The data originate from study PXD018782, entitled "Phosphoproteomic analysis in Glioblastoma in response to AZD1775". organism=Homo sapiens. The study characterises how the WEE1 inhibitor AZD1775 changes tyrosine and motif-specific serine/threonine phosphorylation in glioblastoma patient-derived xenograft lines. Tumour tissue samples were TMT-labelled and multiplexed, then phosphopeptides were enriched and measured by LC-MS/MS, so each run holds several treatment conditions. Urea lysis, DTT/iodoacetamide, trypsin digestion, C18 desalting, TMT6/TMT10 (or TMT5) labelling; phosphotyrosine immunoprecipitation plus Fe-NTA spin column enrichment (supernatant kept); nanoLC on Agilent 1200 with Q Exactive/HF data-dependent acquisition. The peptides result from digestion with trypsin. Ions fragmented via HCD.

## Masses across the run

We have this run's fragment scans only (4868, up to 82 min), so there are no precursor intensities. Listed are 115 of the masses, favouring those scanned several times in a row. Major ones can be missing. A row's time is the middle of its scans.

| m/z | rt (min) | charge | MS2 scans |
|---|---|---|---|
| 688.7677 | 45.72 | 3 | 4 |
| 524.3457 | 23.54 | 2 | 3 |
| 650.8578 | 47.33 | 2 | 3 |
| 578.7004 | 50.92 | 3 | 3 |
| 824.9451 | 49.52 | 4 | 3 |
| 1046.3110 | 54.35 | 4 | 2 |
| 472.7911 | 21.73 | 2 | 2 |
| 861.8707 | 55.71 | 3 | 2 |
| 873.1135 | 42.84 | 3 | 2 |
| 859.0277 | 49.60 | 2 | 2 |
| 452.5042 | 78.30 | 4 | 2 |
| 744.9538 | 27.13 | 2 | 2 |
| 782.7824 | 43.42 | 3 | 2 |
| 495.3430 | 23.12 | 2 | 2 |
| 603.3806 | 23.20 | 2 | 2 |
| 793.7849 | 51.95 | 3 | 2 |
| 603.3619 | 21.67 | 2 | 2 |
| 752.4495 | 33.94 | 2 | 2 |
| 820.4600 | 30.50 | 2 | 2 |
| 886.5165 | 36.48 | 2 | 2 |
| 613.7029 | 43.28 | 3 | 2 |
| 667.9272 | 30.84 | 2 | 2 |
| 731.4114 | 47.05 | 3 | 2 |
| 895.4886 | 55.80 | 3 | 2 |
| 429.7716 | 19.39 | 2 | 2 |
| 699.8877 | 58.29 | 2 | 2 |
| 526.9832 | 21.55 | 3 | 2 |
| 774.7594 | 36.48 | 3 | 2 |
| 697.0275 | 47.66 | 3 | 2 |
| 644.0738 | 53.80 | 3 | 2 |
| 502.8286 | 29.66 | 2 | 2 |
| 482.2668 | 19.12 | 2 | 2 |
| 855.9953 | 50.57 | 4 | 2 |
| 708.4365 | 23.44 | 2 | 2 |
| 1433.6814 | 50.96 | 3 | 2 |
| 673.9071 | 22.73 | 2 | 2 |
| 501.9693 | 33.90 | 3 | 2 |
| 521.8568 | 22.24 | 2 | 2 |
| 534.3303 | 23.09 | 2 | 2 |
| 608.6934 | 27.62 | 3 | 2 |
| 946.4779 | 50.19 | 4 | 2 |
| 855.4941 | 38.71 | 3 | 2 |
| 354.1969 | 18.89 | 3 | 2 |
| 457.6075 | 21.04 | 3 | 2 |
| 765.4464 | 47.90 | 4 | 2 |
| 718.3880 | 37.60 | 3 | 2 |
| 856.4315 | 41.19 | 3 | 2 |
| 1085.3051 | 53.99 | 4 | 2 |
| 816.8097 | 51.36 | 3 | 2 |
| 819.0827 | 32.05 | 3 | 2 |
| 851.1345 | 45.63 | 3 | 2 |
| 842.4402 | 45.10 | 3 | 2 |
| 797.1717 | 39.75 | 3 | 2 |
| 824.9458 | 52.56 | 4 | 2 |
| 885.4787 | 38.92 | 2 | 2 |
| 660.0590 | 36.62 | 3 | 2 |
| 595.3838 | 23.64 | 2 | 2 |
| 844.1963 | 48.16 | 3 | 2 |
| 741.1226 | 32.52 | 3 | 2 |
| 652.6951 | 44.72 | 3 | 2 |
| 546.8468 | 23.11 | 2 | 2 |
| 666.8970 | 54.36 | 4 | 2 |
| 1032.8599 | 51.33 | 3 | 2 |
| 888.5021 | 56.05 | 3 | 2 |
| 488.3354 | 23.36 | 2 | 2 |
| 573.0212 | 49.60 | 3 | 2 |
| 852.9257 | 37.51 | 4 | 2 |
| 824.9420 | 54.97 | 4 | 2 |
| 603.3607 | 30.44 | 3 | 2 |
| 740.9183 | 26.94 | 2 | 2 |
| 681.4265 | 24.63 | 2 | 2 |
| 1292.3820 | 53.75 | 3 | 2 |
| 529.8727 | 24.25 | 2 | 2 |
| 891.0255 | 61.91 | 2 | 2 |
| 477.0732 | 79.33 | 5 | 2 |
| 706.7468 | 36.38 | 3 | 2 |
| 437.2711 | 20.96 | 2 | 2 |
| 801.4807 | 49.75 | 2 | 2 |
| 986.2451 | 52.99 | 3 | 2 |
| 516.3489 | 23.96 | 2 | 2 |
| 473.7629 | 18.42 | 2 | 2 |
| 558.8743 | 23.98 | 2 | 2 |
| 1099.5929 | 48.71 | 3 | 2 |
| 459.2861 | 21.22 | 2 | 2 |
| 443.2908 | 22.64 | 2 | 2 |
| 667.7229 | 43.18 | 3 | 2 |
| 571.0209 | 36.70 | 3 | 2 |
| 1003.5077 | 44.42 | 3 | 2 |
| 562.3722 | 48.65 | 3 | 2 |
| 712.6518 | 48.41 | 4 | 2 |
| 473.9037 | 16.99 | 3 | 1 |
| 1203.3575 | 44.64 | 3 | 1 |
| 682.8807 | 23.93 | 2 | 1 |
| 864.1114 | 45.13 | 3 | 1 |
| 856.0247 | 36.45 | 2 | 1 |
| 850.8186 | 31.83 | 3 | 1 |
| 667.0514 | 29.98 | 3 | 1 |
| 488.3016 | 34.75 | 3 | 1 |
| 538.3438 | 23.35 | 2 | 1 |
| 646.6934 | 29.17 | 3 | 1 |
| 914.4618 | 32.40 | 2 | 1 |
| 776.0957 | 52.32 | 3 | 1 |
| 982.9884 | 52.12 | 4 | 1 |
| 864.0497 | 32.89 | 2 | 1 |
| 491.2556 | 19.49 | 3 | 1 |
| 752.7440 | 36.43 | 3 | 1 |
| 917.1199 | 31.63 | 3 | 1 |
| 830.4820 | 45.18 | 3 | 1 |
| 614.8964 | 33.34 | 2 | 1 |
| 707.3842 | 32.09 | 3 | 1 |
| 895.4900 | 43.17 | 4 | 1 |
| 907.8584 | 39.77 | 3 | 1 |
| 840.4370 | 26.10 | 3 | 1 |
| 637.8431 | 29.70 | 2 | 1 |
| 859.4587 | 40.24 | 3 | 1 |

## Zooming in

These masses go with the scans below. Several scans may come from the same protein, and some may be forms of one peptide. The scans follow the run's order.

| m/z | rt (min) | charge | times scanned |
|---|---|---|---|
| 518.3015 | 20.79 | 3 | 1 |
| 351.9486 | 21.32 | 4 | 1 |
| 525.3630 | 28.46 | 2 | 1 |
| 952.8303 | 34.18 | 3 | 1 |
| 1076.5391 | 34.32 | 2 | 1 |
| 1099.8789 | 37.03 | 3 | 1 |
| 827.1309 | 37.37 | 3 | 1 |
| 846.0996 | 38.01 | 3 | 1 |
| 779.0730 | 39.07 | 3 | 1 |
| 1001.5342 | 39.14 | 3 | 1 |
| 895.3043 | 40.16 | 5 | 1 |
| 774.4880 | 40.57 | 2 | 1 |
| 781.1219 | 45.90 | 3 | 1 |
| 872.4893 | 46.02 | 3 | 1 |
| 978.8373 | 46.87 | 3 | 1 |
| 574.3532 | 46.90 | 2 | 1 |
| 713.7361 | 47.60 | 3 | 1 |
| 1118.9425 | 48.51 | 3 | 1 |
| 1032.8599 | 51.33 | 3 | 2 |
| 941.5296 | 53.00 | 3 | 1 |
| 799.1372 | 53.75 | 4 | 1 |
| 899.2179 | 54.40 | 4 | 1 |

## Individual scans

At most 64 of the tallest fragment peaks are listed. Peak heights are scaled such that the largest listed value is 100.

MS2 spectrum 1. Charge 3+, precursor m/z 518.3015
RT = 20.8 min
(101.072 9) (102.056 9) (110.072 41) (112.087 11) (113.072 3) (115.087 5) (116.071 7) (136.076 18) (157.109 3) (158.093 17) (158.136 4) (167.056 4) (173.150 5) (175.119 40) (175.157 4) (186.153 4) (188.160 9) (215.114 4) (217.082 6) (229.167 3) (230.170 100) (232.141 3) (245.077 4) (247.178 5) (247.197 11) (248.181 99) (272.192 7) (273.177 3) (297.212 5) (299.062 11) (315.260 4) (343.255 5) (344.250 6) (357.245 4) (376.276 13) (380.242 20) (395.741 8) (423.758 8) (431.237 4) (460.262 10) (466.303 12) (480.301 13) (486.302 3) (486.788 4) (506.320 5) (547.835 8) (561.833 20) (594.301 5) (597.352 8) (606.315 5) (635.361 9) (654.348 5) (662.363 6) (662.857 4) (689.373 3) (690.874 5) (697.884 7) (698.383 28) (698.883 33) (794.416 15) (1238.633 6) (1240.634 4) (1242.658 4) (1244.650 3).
Ion assignments: 175.119 (y1) | 232.141 (y2) | 431.237 (y4) | 594.301 (y5) | 794.416 (y7) | 380.242 (b3^2+) | 423.758 (b4^2+) | 480.301 (b5^2+) | 561.833 (b6^2+) | 597.352 (b7^2+) | 157.109 (y1-H2O) | 158.093 (y1-NH3) | 215.114 (y2-NH3) | 101.072 (imm(Q)) | 112.087 (imm(R-NH3)) | 136.076 (imm(Y)) | 230.170 (intact tag)
Putative peptide: [TMT6plex]-GK[TMT6plex]DSLYAQGR (confident)

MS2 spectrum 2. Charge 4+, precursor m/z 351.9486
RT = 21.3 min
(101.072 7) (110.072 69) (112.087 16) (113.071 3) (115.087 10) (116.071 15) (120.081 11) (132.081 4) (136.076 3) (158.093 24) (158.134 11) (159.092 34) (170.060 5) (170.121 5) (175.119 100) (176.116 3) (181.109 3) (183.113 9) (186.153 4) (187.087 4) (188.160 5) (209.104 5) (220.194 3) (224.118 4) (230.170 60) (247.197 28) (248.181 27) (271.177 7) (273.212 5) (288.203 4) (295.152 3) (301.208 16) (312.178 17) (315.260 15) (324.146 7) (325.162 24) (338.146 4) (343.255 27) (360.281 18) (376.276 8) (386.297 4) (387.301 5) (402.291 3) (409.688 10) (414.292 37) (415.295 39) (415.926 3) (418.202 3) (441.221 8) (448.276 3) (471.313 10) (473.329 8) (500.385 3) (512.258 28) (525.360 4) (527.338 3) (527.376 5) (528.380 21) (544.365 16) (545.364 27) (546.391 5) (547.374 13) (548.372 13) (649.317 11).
Ion assignments: 175.119 (y1) | 312.178 (y2) | 441.221 (y3) | 512.258 (y4) | 649.317 (y5) | 325.162 (y5^2+) | 418.202 (y6^2+) | 343.255 (b1) | 471.313 (b2) | 158.093 (y1-NH3) | 295.152 (y2-NH3) | 409.688 (y6-NH3^2+) | 315.260 (a1) | 181.109 (int(HA-CO)) | 209.104 (int(HA)) | 324.146 (int(WH)) | 338.146 (int(HAE)) | 101.072 (imm(Q)) | 110.072 (imm(H)) | 112.087 (imm(R-NH3)) | 159.092 (imm(W)) | 230.170 (intact tag)
Putative peptide: [TMT6plex]-IQVWHAEHR (confident)

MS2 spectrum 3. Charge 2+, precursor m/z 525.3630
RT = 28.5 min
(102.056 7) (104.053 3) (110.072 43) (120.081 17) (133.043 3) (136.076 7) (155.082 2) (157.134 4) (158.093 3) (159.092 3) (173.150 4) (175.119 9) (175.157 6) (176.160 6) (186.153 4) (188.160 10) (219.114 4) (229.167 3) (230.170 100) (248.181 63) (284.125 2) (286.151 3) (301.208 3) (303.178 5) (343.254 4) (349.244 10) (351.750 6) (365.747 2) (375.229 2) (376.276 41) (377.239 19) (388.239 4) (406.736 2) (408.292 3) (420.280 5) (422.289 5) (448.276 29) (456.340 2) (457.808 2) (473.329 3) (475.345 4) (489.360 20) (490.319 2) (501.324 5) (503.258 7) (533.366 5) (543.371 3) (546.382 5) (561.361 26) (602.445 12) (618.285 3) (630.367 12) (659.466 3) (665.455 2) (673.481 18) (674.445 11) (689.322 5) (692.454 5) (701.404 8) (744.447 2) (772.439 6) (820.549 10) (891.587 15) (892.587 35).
Ion assignments: none
Putative peptide: unidentified

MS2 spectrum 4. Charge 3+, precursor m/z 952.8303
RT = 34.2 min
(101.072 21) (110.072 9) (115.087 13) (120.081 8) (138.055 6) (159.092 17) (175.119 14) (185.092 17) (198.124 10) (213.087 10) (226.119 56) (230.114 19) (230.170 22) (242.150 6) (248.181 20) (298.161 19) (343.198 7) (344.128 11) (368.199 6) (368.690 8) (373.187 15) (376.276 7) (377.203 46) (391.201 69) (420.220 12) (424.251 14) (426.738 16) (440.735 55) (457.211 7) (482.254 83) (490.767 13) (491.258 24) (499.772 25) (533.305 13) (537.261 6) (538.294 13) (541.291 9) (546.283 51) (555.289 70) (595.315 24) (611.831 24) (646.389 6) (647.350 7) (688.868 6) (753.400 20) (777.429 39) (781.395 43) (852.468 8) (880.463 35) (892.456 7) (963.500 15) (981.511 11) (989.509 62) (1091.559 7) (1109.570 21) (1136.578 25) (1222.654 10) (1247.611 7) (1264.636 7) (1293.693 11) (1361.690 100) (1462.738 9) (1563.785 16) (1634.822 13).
Ion assignments: 175.119 (y1) | 420.220 (y4) | 533.305 (y5) | 646.389 (y6) | 777.429 (y7) | 892.456 (y8) | 989.509 (y9) | 1136.578 (y10) | 1264.636 (y11) | 1361.690 (y12) | 1462.738 (y13) | 1563.785 (y14) | 1634.822 (y15) | 424.251 (b2) | 538.294 (b3) | 595.315 (b4) | 298.161 (b4^2+) | 781.395 (b5) | 391.201 (b5^2+) | 880.463 (b6) | 440.735 (b6^2+) | 981.511 (b7) | 491.258 (b7^2+) | 1109.570 (b8) | 555.289 (b8^2+) | 1222.654 (b9) | 611.831 (b9^2+) | 1293.693 (b10) | 647.350 (b10^2+) | 1247.611 (y11-NH3) | 963.500 (b7-H2O) | 482.254 (b7-H2O^2+) | 1091.559 (b8-H2O) | 546.283 (b8-H2O^2+) | 688.868 (b11-H2O^2+) | 753.400 (a5) | 852.468 (a6) | 185.092 (int(PD-CO)) | 198.124 (int(PQ-CO)) | 213.087 (int(PD)) | 226.119 (int(PQ)) | 230.114 (int(TQ)) | 242.150 (int(QI)) | 343.198 (int(TQI)) | 344.128 (int(PDM)) | 373.187 (int(PQF)) | 457.211 (int(PDMI)) | 101.072 (imm(Q)) | 110.072 (imm(H)) | 120.081 (imm(F)) | 159.092 (imm(W)) | 230.170 (intact tag)
Putative peptide: [TMT6plex]-GHNGWVTQIATTPQFPDMILSASR (confident)

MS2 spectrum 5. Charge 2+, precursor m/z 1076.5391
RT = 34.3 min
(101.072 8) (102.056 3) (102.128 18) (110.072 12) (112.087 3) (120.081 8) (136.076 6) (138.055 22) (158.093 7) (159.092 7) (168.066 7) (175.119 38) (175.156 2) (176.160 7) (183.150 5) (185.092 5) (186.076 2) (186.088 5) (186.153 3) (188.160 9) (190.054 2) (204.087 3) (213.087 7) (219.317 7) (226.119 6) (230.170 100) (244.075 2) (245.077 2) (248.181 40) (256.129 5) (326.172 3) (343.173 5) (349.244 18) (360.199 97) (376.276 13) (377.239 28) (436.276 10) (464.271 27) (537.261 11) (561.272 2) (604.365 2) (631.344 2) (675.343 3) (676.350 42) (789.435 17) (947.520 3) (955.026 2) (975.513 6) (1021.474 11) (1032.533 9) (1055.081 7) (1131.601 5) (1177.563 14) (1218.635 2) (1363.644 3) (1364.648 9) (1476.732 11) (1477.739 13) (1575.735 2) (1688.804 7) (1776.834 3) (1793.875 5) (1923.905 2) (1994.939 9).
Ion assignments: 175.119 (y1) | 360.199 (y3) | 675.343 (y6) | 1021.474 (y9) | 1177.563 (y11) | 1363.644 (y12) | 1476.732 (y13) | 1688.804 (y15) | 377.239 (b1) | 464.271 (b2) | 676.350 (b4) | 789.435 (b5) | 975.513 (b6) | 1032.533 (b7) | 1131.601 (b8) | 1218.635 (b9) | 1477.739 (b11) | 158.093 (y1-NH3) | 343.173 (y3-NH3) | 349.244 (a1) | 436.276 (a2) | 947.520 (a6) | 185.092 (int(SP)) | 186.088 (int(GQ)) | 213.087 (int(PD)) | 326.172 (int(PDL)) | 101.072 (imm(Q)) | 112.087 (imm(R-NH3)) | 120.081 (imm(F)) | 159.092 (imm(W)) | 230.170 (intact tag)
Putative peptide: [TMT6plex]-FSPDLWGVSVC[Carbamidomethyl]TVDGQR (confident)

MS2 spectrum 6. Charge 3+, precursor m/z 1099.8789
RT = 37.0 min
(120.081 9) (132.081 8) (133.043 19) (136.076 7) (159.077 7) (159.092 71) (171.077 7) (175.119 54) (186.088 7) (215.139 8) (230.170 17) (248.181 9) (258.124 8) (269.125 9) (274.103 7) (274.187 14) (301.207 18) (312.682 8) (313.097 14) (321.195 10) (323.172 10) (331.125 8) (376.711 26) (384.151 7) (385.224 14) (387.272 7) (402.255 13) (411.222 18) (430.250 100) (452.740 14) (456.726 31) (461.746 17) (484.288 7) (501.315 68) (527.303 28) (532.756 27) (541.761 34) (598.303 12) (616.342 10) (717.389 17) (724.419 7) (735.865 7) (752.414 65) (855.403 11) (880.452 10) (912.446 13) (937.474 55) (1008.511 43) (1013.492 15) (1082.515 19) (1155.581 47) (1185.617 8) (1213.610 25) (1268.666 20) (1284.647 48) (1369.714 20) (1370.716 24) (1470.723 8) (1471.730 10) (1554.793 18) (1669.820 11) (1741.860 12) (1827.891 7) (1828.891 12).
Ion assignments: 175.119 (y1) | 274.187 (y2) | 387.272 (y3) | 501.315 (y4) | 616.342 (y5) | 717.389 (y6) | 880.452 (y7) | 937.474 (y8) | 1008.511 (y9) | 1155.581 (y10) | 1268.666 (y11) | 1369.714 (y12) | 1554.793 (y14) | 1669.820 (y15) | 1827.891 (y17) | 301.207 (b1) | 430.250 (b2) | 527.303 (b3) | 752.414 (b5) | 912.446 (b6) | 1013.492 (b7) | 1213.610 (b9) | 1284.647 (b10) | 1470.723 (b11) | 484.288 (y4-NH3) | 1082.515 (b8-H2O) | 402.255 (a2) | 724.419 (a5) | 1185.617 (a9) | 159.077 (int(SA)) | 186.088 (int(GQ)) | 215.139 (int(TL)) | 258.124 (int(AW)) | 274.103 (int(SAD)) | 323.172 (int(PPQ)) | 331.125 (int(TDN)) | 120.081 (imm(F)) | 133.043 (imm(C(cam))) | 136.076 (imm(Y)) | 159.092 (imm(W)) | 230.170 (intact tag) | 1370.716 (y12 iso1) | 1471.730 (b11 iso1) | 1828.891 (y17 iso1)
Putative peptide: [TMT6plex]-AEPPQC[Carbamidomethyl]TSLAWSADGQTLFAGYTDNLVR (confident)

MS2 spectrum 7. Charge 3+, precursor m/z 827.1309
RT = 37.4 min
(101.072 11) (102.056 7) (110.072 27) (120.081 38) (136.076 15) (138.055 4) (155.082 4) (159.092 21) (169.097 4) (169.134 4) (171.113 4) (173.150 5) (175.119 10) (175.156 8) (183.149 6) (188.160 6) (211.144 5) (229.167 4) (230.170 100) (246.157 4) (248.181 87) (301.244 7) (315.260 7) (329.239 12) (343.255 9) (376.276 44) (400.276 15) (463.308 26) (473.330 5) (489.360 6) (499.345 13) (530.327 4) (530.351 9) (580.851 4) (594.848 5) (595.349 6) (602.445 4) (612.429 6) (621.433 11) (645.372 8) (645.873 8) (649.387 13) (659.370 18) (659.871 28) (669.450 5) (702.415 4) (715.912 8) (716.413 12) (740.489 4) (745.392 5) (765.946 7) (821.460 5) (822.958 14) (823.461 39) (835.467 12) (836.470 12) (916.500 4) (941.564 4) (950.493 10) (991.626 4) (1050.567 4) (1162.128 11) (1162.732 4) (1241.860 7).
Ion assignments: 376.276 (y1) | 463.308 (y2) | 649.387 (y3) | 835.467 (y4) | 950.493 (y5) | 343.255 (b1) | 530.327 (b5^2+) | 594.848 (b6^2+) | 659.370 (b7^2+) | 715.912 (b8^2+) | 822.958 (b10^2+) | 315.260 (a1) | 821.460 (precursor-NH3^3+) | 745.392 (int(EK[TMT6plex]EE)) | 102.056 (imm(E)) | 159.092 (imm(W)) | 230.170 (intact tag) | 595.349 (b6^2+ iso1) | 659.871 (b7^2+ iso1) | 716.413 (b8^2+ iso1) | 836.470 (y4 iso1)
Putative peptide: [TMT6plex]-LTEK[TMT6plex]EEEIVDWWSK[TMT6plex] (confident)

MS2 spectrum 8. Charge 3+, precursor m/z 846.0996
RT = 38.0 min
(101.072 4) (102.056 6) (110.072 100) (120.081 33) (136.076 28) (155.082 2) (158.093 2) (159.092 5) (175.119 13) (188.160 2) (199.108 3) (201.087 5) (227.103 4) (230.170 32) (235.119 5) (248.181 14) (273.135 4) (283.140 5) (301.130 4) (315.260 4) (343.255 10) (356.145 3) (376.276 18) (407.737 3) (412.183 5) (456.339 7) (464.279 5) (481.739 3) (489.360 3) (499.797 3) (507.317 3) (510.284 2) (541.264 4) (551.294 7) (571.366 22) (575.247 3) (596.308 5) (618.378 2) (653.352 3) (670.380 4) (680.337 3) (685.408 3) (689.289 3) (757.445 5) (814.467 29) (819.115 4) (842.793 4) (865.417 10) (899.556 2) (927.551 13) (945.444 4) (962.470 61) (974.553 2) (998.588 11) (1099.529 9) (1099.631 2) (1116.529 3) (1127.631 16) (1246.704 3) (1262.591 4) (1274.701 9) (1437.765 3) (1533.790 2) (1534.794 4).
Ion assignments: 175.119 (y1) | 551.294 (y4) | 680.337 (y5) | 865.417 (y7) | 962.470 (y8) | 481.739 (y8^2+) | 1099.529 (y9) | 1262.591 (y10) | 343.255 (b1) | 456.339 (b2) | 571.366 (b3) | 757.445 (b4) | 814.467 (b5) | 927.551 (b6) | 998.588 (b7) | 1127.631 (b8) | 1274.701 (b9) | 1437.765 (b10) | 158.093 (y1-NH3) | 945.444 (y8-NH3) | 541.264 (y9-H2O^2+) | 315.260 (a1) | 899.556 (a6) | 1099.631 (a8) | 1246.704 (a9) | 155.082 (int(PG)) | 201.087 (int(AE)) | 235.119 (int(HP)) | 273.135 (int(YH-CO)) | 283.140 (int(PGQ)) | 301.130 (int(YH)) | 412.183 (int(PGQE)) | 575.247 (int(PGQEY)) | 689.289 (int(PGQEYN)) | 101.072 (imm(Q)) | 102.056 (imm(E)) | 110.072 (imm(H)) | 120.081 (imm(F)) | 136.076 (imm(Y)) | 159.092 (imm(W)) | 230.170 (intact tag)
Putative peptide: [TMT6plex]-LIDWGLAEFYHPGQEYNVR (confident)

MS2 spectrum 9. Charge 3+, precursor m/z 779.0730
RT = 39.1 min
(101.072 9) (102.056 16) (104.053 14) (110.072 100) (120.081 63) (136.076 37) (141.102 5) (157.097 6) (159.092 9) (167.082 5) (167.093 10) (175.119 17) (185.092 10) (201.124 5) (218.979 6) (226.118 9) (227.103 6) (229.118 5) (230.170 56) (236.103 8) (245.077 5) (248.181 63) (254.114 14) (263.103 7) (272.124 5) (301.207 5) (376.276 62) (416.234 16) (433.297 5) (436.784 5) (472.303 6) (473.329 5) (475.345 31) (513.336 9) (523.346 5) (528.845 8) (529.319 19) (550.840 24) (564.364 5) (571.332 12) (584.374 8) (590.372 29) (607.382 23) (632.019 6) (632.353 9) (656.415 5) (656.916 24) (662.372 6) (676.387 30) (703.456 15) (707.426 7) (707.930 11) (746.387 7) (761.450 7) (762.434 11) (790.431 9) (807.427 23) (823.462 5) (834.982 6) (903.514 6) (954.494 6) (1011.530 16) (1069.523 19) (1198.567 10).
Ion assignments: 376.276 (y1) | 475.345 (y2) | 590.372 (y3) | 703.456 (y4) | 301.207 (b1) | 416.234 (b2) | 529.319 (b3) | 676.387 (b4) | 807.427 (b5) | 954.494 (b6) | 1069.523 (b7) | 1198.567 (b8) | 254.114 (int(PSS-H2O)) | 272.124 (int(PSS)) | 102.056 (imm(E)) | 104.053 (imm(M)) | 120.081 (imm(F)) | 136.076 (imm(Y)) | 230.170 (intact tag)
Putative peptide: [TMT6plex]-ADIFMFDEPSSYLDVK[TMT6plex] (confident)

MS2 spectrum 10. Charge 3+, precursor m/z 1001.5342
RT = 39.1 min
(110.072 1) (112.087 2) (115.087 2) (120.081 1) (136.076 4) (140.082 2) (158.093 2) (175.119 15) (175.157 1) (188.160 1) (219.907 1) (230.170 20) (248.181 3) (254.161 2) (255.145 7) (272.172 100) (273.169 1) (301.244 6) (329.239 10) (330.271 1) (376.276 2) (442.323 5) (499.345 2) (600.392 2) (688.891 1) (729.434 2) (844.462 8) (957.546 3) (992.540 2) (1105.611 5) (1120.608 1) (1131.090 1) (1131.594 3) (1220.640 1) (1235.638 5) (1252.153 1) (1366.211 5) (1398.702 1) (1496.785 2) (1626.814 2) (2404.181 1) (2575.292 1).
Ion assignments: 175.119 (y1) | 272.172 (y2) | 688.891 (y9^2+) | 329.239 (b1) | 442.323 (b2) | 499.345 (b3) | 600.392 (b4) | 729.434 (b5) | 844.462 (b6) | 957.546 (b7) | 1120.608 (b8) | 1235.638 (b9) | 1398.702 (b10) | 1626.814 (b12) | 992.540 (b13^2+) | 1131.090 (b15^2+) | 1252.153 (b17^2+) | 1366.211 (b19^2+) | 158.093 (y1-NH3) | 254.161 (y2-H2O) | 255.145 (y2-NH3) | 301.244 (a1) | 112.087 (imm(R-NH3)) | 136.076 (imm(Y)) | 230.170 (intact tag) | 1131.594 (b15^2+ iso1)
Putative peptide: [TMT6plex]-VLGTEDLYDYIDK[TMT6plex]YNIELDPR (confident)

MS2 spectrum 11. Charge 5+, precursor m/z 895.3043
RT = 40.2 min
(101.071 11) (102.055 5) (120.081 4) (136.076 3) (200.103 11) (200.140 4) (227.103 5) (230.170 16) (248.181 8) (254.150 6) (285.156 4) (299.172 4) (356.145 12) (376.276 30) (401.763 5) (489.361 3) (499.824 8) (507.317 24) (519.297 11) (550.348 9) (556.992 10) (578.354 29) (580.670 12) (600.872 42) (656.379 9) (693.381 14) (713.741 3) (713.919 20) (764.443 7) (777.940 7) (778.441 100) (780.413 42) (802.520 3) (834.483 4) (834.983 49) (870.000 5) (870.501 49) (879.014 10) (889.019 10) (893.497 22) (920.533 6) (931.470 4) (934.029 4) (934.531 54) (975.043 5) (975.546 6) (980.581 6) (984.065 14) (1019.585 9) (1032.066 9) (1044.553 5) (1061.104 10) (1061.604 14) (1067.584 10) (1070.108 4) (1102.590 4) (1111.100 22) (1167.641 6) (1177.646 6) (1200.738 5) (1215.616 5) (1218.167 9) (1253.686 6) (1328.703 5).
Ion assignments: 376.276 (y1) | 507.317 (y2) | 578.354 (y3) | 693.381 (y4) | 780.413 (y5) | 893.497 (y6) | 1177.646 (y9) | 889.019 (y12^2+) | 975.043 (y14^2+) | 1032.066 (y15^2+) | 1067.584 (y16^2+) | 1111.100 (y17^2+) | 1167.641 (y18^2+) | 1218.167 (y19^2+) | 1253.686 (y20^2+) | 802.520 (b3) | 401.763 (b3^2+) | 499.824 (b5^2+) | 550.348 (b6^2+) | 1200.738 (b7) | 600.872 (b7^2+) | 713.919 (b9^2+) | 778.441 (b10^2+) | 834.983 (b11^2+) | 870.501 (b12^2+) | 934.531 (b13^2+) | 984.065 (b14^2+) | 1019.585 (b15^2+) | 1070.108 (b16^2+) | 1102.590 (y17-NH3^2+) | 975.546 (b14-NH3^2+) | 1061.104 (b16-H2O^2+) | 200.103 (int(AQ)) | 227.103 (int(PE)) | 285.156 (int(IGN)) | 299.172 (int(AQV)) | 356.145 (int(PEE)) | 101.071 (imm(Q)) | 102.055 (imm(E)) | 230.170 (intact tag) | 1061.604 (b16-H2O^2+ iso1)
Putative peptide: [TMT6plex]-QSK[TMT6plex]PVTTPEEIAQVATISANGDK[TMT6plex]EIGNIISDAMK[TMT6plex] (confident)

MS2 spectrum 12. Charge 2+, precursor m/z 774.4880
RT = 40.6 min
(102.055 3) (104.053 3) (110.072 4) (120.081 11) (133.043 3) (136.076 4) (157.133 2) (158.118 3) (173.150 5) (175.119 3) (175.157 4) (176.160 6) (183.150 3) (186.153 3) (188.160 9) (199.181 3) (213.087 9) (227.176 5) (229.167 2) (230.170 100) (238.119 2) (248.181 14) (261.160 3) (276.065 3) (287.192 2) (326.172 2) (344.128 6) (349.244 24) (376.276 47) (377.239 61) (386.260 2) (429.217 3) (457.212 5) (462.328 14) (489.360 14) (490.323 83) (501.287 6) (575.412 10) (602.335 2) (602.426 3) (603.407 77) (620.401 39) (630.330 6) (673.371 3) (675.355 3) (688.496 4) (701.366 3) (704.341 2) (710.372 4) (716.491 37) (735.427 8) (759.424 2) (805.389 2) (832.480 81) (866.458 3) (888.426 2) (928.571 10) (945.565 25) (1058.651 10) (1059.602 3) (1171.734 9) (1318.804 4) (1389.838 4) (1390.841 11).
Ion assignments: 376.276 (y1) | 489.360 (y2) | 620.401 (y3) | 735.427 (y4) | 832.480 (y5) | 945.565 (y6) | 1058.651 (y7) | 1171.734 (y8) | 377.239 (b1) | 490.323 (b2) | 603.407 (b3) | 716.491 (b4) | 928.571 (b6) | 1059.602 (b7) | 349.244 (a1) | 462.328 (a2) | 575.412 (a3) | 688.496 (a4) | 199.181 (int(LI-CO)) | 213.087 (int(PD)) | 227.176 (int(LI)) | 326.172 (int(LPD)) | 344.128 (int(PDM)) | 457.212 (int(LPDM)) | 104.053 (imm(M)) | 120.081 (imm(F)) | 230.170 (intact tag)
Putative peptide: [TMT6plex]-FLILPDMLK[TMT6plex] (confident)

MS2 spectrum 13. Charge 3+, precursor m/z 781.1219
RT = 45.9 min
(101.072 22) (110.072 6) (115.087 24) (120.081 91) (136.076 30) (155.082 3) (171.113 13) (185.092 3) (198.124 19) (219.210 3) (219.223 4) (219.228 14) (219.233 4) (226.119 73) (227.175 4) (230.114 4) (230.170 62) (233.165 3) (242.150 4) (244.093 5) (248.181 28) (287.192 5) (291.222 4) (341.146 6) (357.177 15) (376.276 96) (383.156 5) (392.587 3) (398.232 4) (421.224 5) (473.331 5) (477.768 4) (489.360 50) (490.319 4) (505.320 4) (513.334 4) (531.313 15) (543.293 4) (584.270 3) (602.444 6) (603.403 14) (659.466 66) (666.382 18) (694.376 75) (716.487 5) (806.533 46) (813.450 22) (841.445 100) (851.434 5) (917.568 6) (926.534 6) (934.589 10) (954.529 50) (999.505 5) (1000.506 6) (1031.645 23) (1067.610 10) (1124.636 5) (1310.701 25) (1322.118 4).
Ion assignments: 376.276 (y1) | 489.360 (y2) | 602.444 (y3) | 659.466 (y4) | 806.533 (y5) | 934.589 (y6) | 1031.645 (y7) | 287.192 (b1) | 531.313 (b3) | 694.376 (b4) | 841.445 (b5) | 954.529 (b6) | 1067.610 (b7) | 1124.636 (b8) | 1310.701 (b10) | 917.568 (y6-NH3) | 666.382 (a4) | 813.450 (a5) | 926.534 (a6) | 171.113 (int(LG)) | 198.124 (int(PQ-CO)) | 226.119 (int(PQ)) | 227.175 (int(IL)) | 242.150 (int(LGA)) | 244.093 (int(GAD)) | 341.146 (int(DPQ)) | 357.177 (int(LGAD)) | 543.293 (int(PQFGL)) | 101.072 (imm(Q)) | 120.081 (imm(F)) | 136.076 (imm(Y)) | 230.170 (intact tag)
Putative peptide: [TMT6plex]-GPFYFILGADPQFGLIK[TMT6plex] (confident)

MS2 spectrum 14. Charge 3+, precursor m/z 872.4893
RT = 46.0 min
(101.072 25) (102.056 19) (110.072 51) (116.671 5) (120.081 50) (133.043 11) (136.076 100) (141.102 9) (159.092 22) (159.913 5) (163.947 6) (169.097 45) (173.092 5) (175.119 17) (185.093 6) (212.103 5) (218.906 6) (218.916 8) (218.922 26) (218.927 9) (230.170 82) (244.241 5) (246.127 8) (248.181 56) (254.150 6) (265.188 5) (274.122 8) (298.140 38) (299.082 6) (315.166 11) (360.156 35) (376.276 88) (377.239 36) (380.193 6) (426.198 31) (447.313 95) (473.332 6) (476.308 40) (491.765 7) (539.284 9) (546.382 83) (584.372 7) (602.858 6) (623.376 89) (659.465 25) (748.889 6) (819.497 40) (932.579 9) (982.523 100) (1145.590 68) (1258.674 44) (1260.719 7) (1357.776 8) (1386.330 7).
Ion assignments: 376.276 (y1) | 447.313 (y2) | 546.382 (y3) | 659.465 (y4) | 819.497 (y5) | 932.579 (y6) | 1260.719 (y9) | 1357.776 (y10) | 377.239 (b1) | 476.308 (b2) | 623.376 (b3) | 982.523 (b6) | 1145.590 (b7) | 1258.674 (b8) | 141.102 (int(PA-CO)) | 169.097 (int(PA)) | 246.127 (int(LC[Carbamidomethyl]-CO)) | 274.122 (int(LC[Carbamidomethyl])) | 298.140 (int(PAE)) | 360.156 (int(PFD)) | 426.198 (int(PAEQ)) | 539.284 (int(PAEQL)) | 101.072 (imm(Q)) | 102.056 (imm(E)) | 120.081 (imm(F)) | 133.043 (imm(C(cam))) | 136.076 (imm(Y)) | 230.170 (intact tag)
Putative peptide: [TMT6plex]-FVFPFDYLPAEQLC[Carbamidomethyl]IVAK[TMT6plex] (confident)

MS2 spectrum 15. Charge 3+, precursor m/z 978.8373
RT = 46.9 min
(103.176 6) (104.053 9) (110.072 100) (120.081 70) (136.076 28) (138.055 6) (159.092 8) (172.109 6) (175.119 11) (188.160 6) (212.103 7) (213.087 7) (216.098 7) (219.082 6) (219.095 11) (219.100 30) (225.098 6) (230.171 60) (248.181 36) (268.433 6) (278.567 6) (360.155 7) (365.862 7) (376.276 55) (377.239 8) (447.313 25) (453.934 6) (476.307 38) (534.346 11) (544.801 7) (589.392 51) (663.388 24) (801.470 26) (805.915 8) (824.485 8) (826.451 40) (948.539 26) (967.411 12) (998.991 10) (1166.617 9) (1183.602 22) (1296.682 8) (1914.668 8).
Ion assignments: 376.276 (y1) | 447.313 (y2) | 534.346 (y3) | 663.388 (y4) | 826.451 (y5) | 1183.602 (y8) | 1296.682 (y9) | 377.239 (b1) | 476.307 (b2) | 589.392 (b3) | 801.470 (b5) | 948.539 (b6) | 1166.617 (b8) | 213.087 (int(PD)) | 219.082 (int(MS)) | 225.098 (int(SH)) | 360.155 (int(PDF)) | 104.053 (imm(M)) | 110.072 (imm(H)) | 120.081 (imm(F)) | 136.076 (imm(Y)) | 230.171 (intact tag)
Putative peptide: [TMT6plex]-FVIPDFMSFTSHIDELYESAK[TMT6plex] (confident)

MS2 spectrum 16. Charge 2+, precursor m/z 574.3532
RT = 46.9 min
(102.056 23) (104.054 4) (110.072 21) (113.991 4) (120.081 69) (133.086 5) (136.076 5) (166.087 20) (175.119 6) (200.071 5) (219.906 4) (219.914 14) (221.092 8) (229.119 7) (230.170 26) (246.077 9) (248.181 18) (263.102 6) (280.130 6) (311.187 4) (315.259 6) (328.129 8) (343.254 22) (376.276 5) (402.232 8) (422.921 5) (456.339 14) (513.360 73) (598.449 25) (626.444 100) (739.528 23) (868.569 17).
Ion assignments: 166.087 (y1) | 280.130 (y2) | 343.254 (b1) | 456.339 (b2) | 513.360 (b3) | 626.444 (b4) | 739.528 (b5) | 868.569 (b6) | 263.102 (y2-NH3) | 315.259 (a1) | 598.449 (a4) | 102.056 (imm(E)) | 120.081 (imm(F)) | 230.170 (intact tag)
Putative peptide: [TMT6plex]-ILGLLENF (confident)

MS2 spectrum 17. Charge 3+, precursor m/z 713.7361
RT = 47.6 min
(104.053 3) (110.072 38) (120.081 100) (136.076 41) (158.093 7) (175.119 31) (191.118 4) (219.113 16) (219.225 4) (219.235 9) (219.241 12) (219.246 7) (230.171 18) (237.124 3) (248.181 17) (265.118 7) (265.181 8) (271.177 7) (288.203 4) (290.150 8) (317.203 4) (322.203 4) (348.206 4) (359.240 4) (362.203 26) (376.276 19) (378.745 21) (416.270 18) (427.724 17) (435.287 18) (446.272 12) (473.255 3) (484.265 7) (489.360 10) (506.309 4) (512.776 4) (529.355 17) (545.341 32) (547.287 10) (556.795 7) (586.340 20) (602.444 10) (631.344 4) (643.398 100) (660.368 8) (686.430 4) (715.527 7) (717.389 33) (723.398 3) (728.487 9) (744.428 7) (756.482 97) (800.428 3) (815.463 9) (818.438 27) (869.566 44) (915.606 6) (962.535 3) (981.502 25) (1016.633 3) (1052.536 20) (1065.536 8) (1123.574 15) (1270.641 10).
Ion assignments: 175.119 (y1) | 288.203 (y2) | 359.240 (y3) | 446.272 (y4) | 545.341 (y5) | 660.368 (y6) | 717.389 (y7) | 818.438 (y8) | 981.502 (y9) | 1052.536 (y10) | 1123.574 (y11) | 1270.641 (y12) | 317.203 (b1) | 416.270 (b2) | 529.355 (b3) | 643.398 (b4) | 756.482 (b5) | 869.566 (b6) | 1016.633 (b7) | 158.093 (y1-NH3) | 271.177 (y2-NH3) | 800.428 (y8-H2O) | 728.487 (a5) | 191.118 (int(FA-CO)) | 219.113 (int(FA)) | 237.124 (int(YT-CO)) | 265.118 (int(YT)) | 290.150 (int(FAA)) | 120.081 (imm(F)) | 136.076 (imm(Y)) | 230.171 (intact tag)
Putative peptide: [TMT6plex]-SVINLLFAAYTGDVSALR (fairly confident)
Another precursor seems to contribute: [TMT6plex]-DGALHMIGSLAEILLK[TMT6plex]/3 at m/z 713.76, with 376.276 (y1) | 473.255 (b3) | 489.360 (y2) | 586.340 (b4) | 602.444 (y3) | 715.527 (y4) | 723.398 (b5) | 915.606 (y6)

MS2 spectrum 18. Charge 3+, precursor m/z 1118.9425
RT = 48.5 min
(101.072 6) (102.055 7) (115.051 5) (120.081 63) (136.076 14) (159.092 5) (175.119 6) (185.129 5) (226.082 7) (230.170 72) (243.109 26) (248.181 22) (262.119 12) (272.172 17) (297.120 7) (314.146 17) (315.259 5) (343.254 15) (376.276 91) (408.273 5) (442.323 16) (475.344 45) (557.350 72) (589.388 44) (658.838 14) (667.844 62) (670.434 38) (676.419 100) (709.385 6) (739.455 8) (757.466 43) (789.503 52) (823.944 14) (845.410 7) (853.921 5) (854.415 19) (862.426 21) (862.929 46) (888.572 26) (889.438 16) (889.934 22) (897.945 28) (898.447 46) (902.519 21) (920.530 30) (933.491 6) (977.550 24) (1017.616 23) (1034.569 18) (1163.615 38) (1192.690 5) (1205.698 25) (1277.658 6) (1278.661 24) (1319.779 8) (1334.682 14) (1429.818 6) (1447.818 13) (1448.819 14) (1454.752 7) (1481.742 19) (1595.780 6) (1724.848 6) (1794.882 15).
Ion assignments: 376.276 (y1) | 475.344 (y2) | 589.388 (y3) | 676.419 (y4) | 789.503 (y5) | 888.572 (y6) | 1017.616 (y7) | 1205.698 (y9) | 1447.818 (y11) | 933.491 (y24^3+) | 343.254 (b1) | 442.323 (b2) | 557.350 (b3) | 670.434 (b4) | 757.466 (b5) | 920.530 (b6) | 977.550 (b7) | 1034.569 (b8) | 1163.615 (b9) | 1277.658 (b10) | 1334.682 (b11) | 1481.742 (b12) | 1595.780 (b13) | 1794.882 (b15) | 1429.818 (y11-H2O) | 739.455 (b5-H2O) | 902.519 (b6-H2O) | 315.259 (a1) | 115.051 (int(GG)) | 185.129 (int(AI)) | 243.109 (int(NQ)) | 262.119 (int(FN)) | 314.146 (int(NQA)) | 101.072 (imm(Q)) | 102.055 (imm(E)) | 120.081 (imm(F)) | 136.076 (imm(Y)) | 230.170 (intact tag) | 1448.819 (y11 iso1)
Putative peptide: [TMT6plex]-LVDISYGGENGFNQAIELSTEVLSNVK[TMT6plex] (fairly confident)

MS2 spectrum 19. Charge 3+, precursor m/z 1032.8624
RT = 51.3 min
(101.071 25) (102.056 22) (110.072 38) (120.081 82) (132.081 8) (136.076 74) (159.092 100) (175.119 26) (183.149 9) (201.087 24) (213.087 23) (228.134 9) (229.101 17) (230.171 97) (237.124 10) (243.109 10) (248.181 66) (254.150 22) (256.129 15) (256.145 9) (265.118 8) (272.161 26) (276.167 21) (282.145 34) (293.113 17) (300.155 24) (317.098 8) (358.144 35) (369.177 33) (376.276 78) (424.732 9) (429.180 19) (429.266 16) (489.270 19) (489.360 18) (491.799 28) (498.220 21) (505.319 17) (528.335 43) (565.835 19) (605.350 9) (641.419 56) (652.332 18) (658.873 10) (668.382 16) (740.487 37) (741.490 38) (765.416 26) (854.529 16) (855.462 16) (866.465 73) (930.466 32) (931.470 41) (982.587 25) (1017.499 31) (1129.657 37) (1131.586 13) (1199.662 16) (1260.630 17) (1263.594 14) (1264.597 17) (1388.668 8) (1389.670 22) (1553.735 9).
Ion assignments: 175.119 (y1) | 276.167 (y2) | 930.466 (y7) | 1017.499 (y8) | 1388.668 (y11) | 429.266 (b2) | 528.335 (b3) | 641.419 (b4) | 740.487 (b5) | 854.529 (b6) | 982.587 (b7) | 1129.657 (b8) | 1389.670 (y22-H2O^2+) | 101.071 (imm(Q)) | 102.056 (imm(E)) | 120.081 (imm(F)) | 136.076 (imm(Y)) | 159.092 (imm(W)) | 230.171 (intact tag)
Putative peptide: [TMT6plex]-AQVLVNQFWETYEELSPWIEETR (confident)

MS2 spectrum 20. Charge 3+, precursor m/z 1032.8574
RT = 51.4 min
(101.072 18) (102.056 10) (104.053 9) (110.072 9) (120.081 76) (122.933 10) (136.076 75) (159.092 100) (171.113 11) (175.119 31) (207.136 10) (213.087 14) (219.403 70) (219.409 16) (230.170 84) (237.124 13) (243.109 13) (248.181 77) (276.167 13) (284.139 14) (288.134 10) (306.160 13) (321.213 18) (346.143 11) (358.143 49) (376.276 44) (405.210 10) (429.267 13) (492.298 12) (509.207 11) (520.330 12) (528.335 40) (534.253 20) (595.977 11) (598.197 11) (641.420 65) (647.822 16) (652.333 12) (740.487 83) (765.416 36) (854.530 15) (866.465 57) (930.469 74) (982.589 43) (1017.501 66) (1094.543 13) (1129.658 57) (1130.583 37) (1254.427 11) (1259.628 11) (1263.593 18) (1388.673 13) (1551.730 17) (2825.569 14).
The same precursor as scan 19 and at about the same time. Recurring here: that scan's b6, b7, b8, y1, y2, y7, y8 and y11.
Ion assignments: 175.119 (y1) | 276.167 (y2) | 405.210 (y3) | 534.253 (y4) | 930.469 (y7) | 1017.501 (y8) | 1130.583 (y9) | 1259.628 (y10) | 1388.673 (y11) | 1551.730 (y12) | 429.267 (b2) | 528.335 (b3) | 641.420 (b4) | 740.487 (b5) | 854.530 (b6) | 982.589 (b7) | 1129.658 (b8) | 243.109 (int(NQ)) | 284.139 (int(PW)) | 101.072 (imm(Q)) | 102.056 (imm(E)) | 120.081 (imm(F)) | 136.076 (imm(Y)) | 159.092 (imm(W)) | 230.170 (intact tag)
Putative peptide: [TMT6plex]-AQVLVNQFWETYEELSPWIEETR (confident)

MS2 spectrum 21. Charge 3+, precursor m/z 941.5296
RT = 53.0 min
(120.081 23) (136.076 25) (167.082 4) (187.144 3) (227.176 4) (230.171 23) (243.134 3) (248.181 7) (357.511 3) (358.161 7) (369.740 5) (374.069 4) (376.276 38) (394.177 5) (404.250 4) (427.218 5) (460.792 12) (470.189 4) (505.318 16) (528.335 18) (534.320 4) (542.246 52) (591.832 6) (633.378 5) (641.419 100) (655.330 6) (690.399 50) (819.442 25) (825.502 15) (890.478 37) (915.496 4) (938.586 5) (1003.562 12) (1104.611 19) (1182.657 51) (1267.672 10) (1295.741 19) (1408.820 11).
Ion assignments: 376.276 (y1) | 505.318 (y2) | 633.378 (y3) | 690.399 (y4) | 819.442 (y5) | 890.478 (y6) | 1003.562 (y7) | 1104.611 (y8) | 1267.672 (y9) | 528.335 (b3) | 641.419 (b4) | 825.502 (b6) | 938.586 (b7) | 1182.657 (b9) | 1295.741 (b10) | 1408.820 (b11) | 227.176 (int(LL)) | 243.134 (int(LE)) | 358.161 (int(LED)) | 427.218 (int(PSLE)) | 542.246 (int(PSLED)) | 655.330 (int(PSLEDL)) | 120.081 (imm(F)) | 136.076 (imm(Y)) | 230.171 (intact tag)
Putative peptide: [TMT6plex]-QGLLPSLEDLLFYTIAEGQEK[TMT6plex] (confident)

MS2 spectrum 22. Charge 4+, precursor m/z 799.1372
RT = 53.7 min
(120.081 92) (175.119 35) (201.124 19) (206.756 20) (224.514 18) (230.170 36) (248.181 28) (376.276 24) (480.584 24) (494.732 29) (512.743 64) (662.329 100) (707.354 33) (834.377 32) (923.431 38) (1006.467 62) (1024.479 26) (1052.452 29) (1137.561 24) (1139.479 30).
Ion assignments: 175.119 (y1) | 662.329 (y6) | 834.377 (y8) | 1052.452 (y10) | 1139.479 (y11) | 707.354 (b4) | 923.431 (b6) | 1024.479 (b7) | 1137.561 (b8) | 1006.467 (b7-H2O) | 201.124 (int(TV)) | 120.081 (imm(F)) | 230.170 (intact tag)
Putative peptide: [TMT6plex]-YDQATDTILTVTENIFSSMGDAGEMVR (fairly confident)

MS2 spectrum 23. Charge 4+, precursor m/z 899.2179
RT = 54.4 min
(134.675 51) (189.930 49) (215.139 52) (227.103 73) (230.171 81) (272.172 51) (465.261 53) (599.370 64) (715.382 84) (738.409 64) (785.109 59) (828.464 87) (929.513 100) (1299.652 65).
Ion assignments: 272.172 (y2) | 738.409 (y6) | 715.382 (b4) | 828.464 (b5) | 929.513 (b6) | 215.139 (int(LT)) | 230.171 (intact tag)
Putative peptide: [TMT6plex]-VEQELTPDMLQEWLDELTETLLVVHMPR (tentative)

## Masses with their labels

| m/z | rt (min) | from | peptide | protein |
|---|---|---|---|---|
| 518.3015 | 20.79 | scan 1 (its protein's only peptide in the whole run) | [TMT6plex]-GK[TMT6plex]DSLYAQGR | RPL36AL (rests on one peptide) |
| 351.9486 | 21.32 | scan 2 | [TMT6plex]-IQVWHAEHR | EZR |
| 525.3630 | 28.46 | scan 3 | unknown | - |
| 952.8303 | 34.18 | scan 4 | [TMT6plex]-GHNGWVTQIATTPQFPDMILSASR | RACK1 |
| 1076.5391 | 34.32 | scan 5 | [TMT6plex]-FSPDLWGVSVC[Carbamidomethyl]TVDGQR | GLS |
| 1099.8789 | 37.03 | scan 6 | [TMT6plex]-AEPPQC[Carbamidomethyl]TSLAWSADGQTLFAGYTDNLVR | RACK1 |
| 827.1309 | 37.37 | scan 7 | [TMT6plex]-LTEK[TMT6plex]EEEIVDWWSK[TMT6plex] | MYOF |
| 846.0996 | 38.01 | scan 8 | [TMT6plex]-LIDWGLAEFYHPGQEYNVR | CSNK2A1 (or a close relative) |
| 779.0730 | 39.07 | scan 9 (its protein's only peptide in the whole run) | [TMT6plex]-ADIFMFDEPSSYLDVK[TMT6plex] | ABCE1 (rests on one peptide) |
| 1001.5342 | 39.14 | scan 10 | [TMT6plex]-VLGTEDLYDYIDK[TMT6plex]YNIELDPR | CSNK2A1 |
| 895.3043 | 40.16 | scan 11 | [TMT6plex]-QSK[TMT6plex]PVTTPEEIAQVATISANGDK[TMT6plex]EIGNIISDAMK[TMT6plex] | HSPD1 |
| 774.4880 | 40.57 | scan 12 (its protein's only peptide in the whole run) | [TMT6plex]-FLILPDMLK[TMT6plex] | SNRPD3 (rests on one peptide) |
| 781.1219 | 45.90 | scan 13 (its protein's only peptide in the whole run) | [TMT6plex]-GPFYFILGADPQFGLIK[TMT6plex] | CPPED1 (rests on one peptide) |
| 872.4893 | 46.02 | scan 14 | [TMT6plex]-FVFPFDYLPAEQLC[Carbamidomethyl]IVAK[TMT6plex] | MYOF |
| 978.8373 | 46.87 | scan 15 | [TMT6plex]-FVIPDFMSFTSHIDELYESAK[TMT6plex] | GLS |
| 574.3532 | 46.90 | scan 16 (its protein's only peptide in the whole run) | [TMT6plex]-ILGLLENF | CTNNBL1 (rests on one peptide) |
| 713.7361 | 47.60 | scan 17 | [TMT6plex]-SVINLLFAAYTGDVSALR | GLS |
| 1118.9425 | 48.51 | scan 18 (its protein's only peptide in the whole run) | [TMT6plex]-LVDISYGGENGFNQAIELSTEVLSNVK[TMT6plex] | ETF1 (rests on one peptide) |
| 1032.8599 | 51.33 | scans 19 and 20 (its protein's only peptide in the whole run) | [TMT6plex]-AQVLVNQFWETYEELSPWIEETR | MACF1 (rests on one peptide) |
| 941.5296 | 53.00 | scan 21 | [TMT6plex]-QGLLPSLEDLLFYTIAEGQEK[TMT6plex] | GLS |
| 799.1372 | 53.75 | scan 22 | [TMT6plex]-YDQATDTILTVTENIFSSMGDAGEMVR | TLN1 |
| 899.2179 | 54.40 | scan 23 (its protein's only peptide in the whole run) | [TMT6plex]-VEQELTPDMLQEWLDELTETLLVVHMPR (uncertain) | SERPINC1 of Bos taurus, a contaminant, if the peptide is right (rests on one peptide) |

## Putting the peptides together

- Scans 4 and 6: 2 peptides of Small ribosomal subunit protein RACK1 (RACK1, P63244). These scans cover residues 13-36 and 281-308 of its 317 residues.
- Scans 5, 15, 17 and 21: 4 peptides of Glutaminase kidney isoform, mitochondrial (GLS, O94925). These scans cover residues 133-153, 219-239, 256-272 and 553-570 of its 669 residues.
- Scans 7 and 14: 2 peptides of Myoferlin (MYOF, Q9NZM1). These scans cover residues 1443-1456 and 1848-1865 of its 2061 residues.
- Scans 8 and 10: 2 peptides of Casein kinase II subunit alpha (CSNK2A1, P68400). These scans cover residues 173-191 and 248-268 of its 391 residues. 1 of the peptides could also come from a close relative.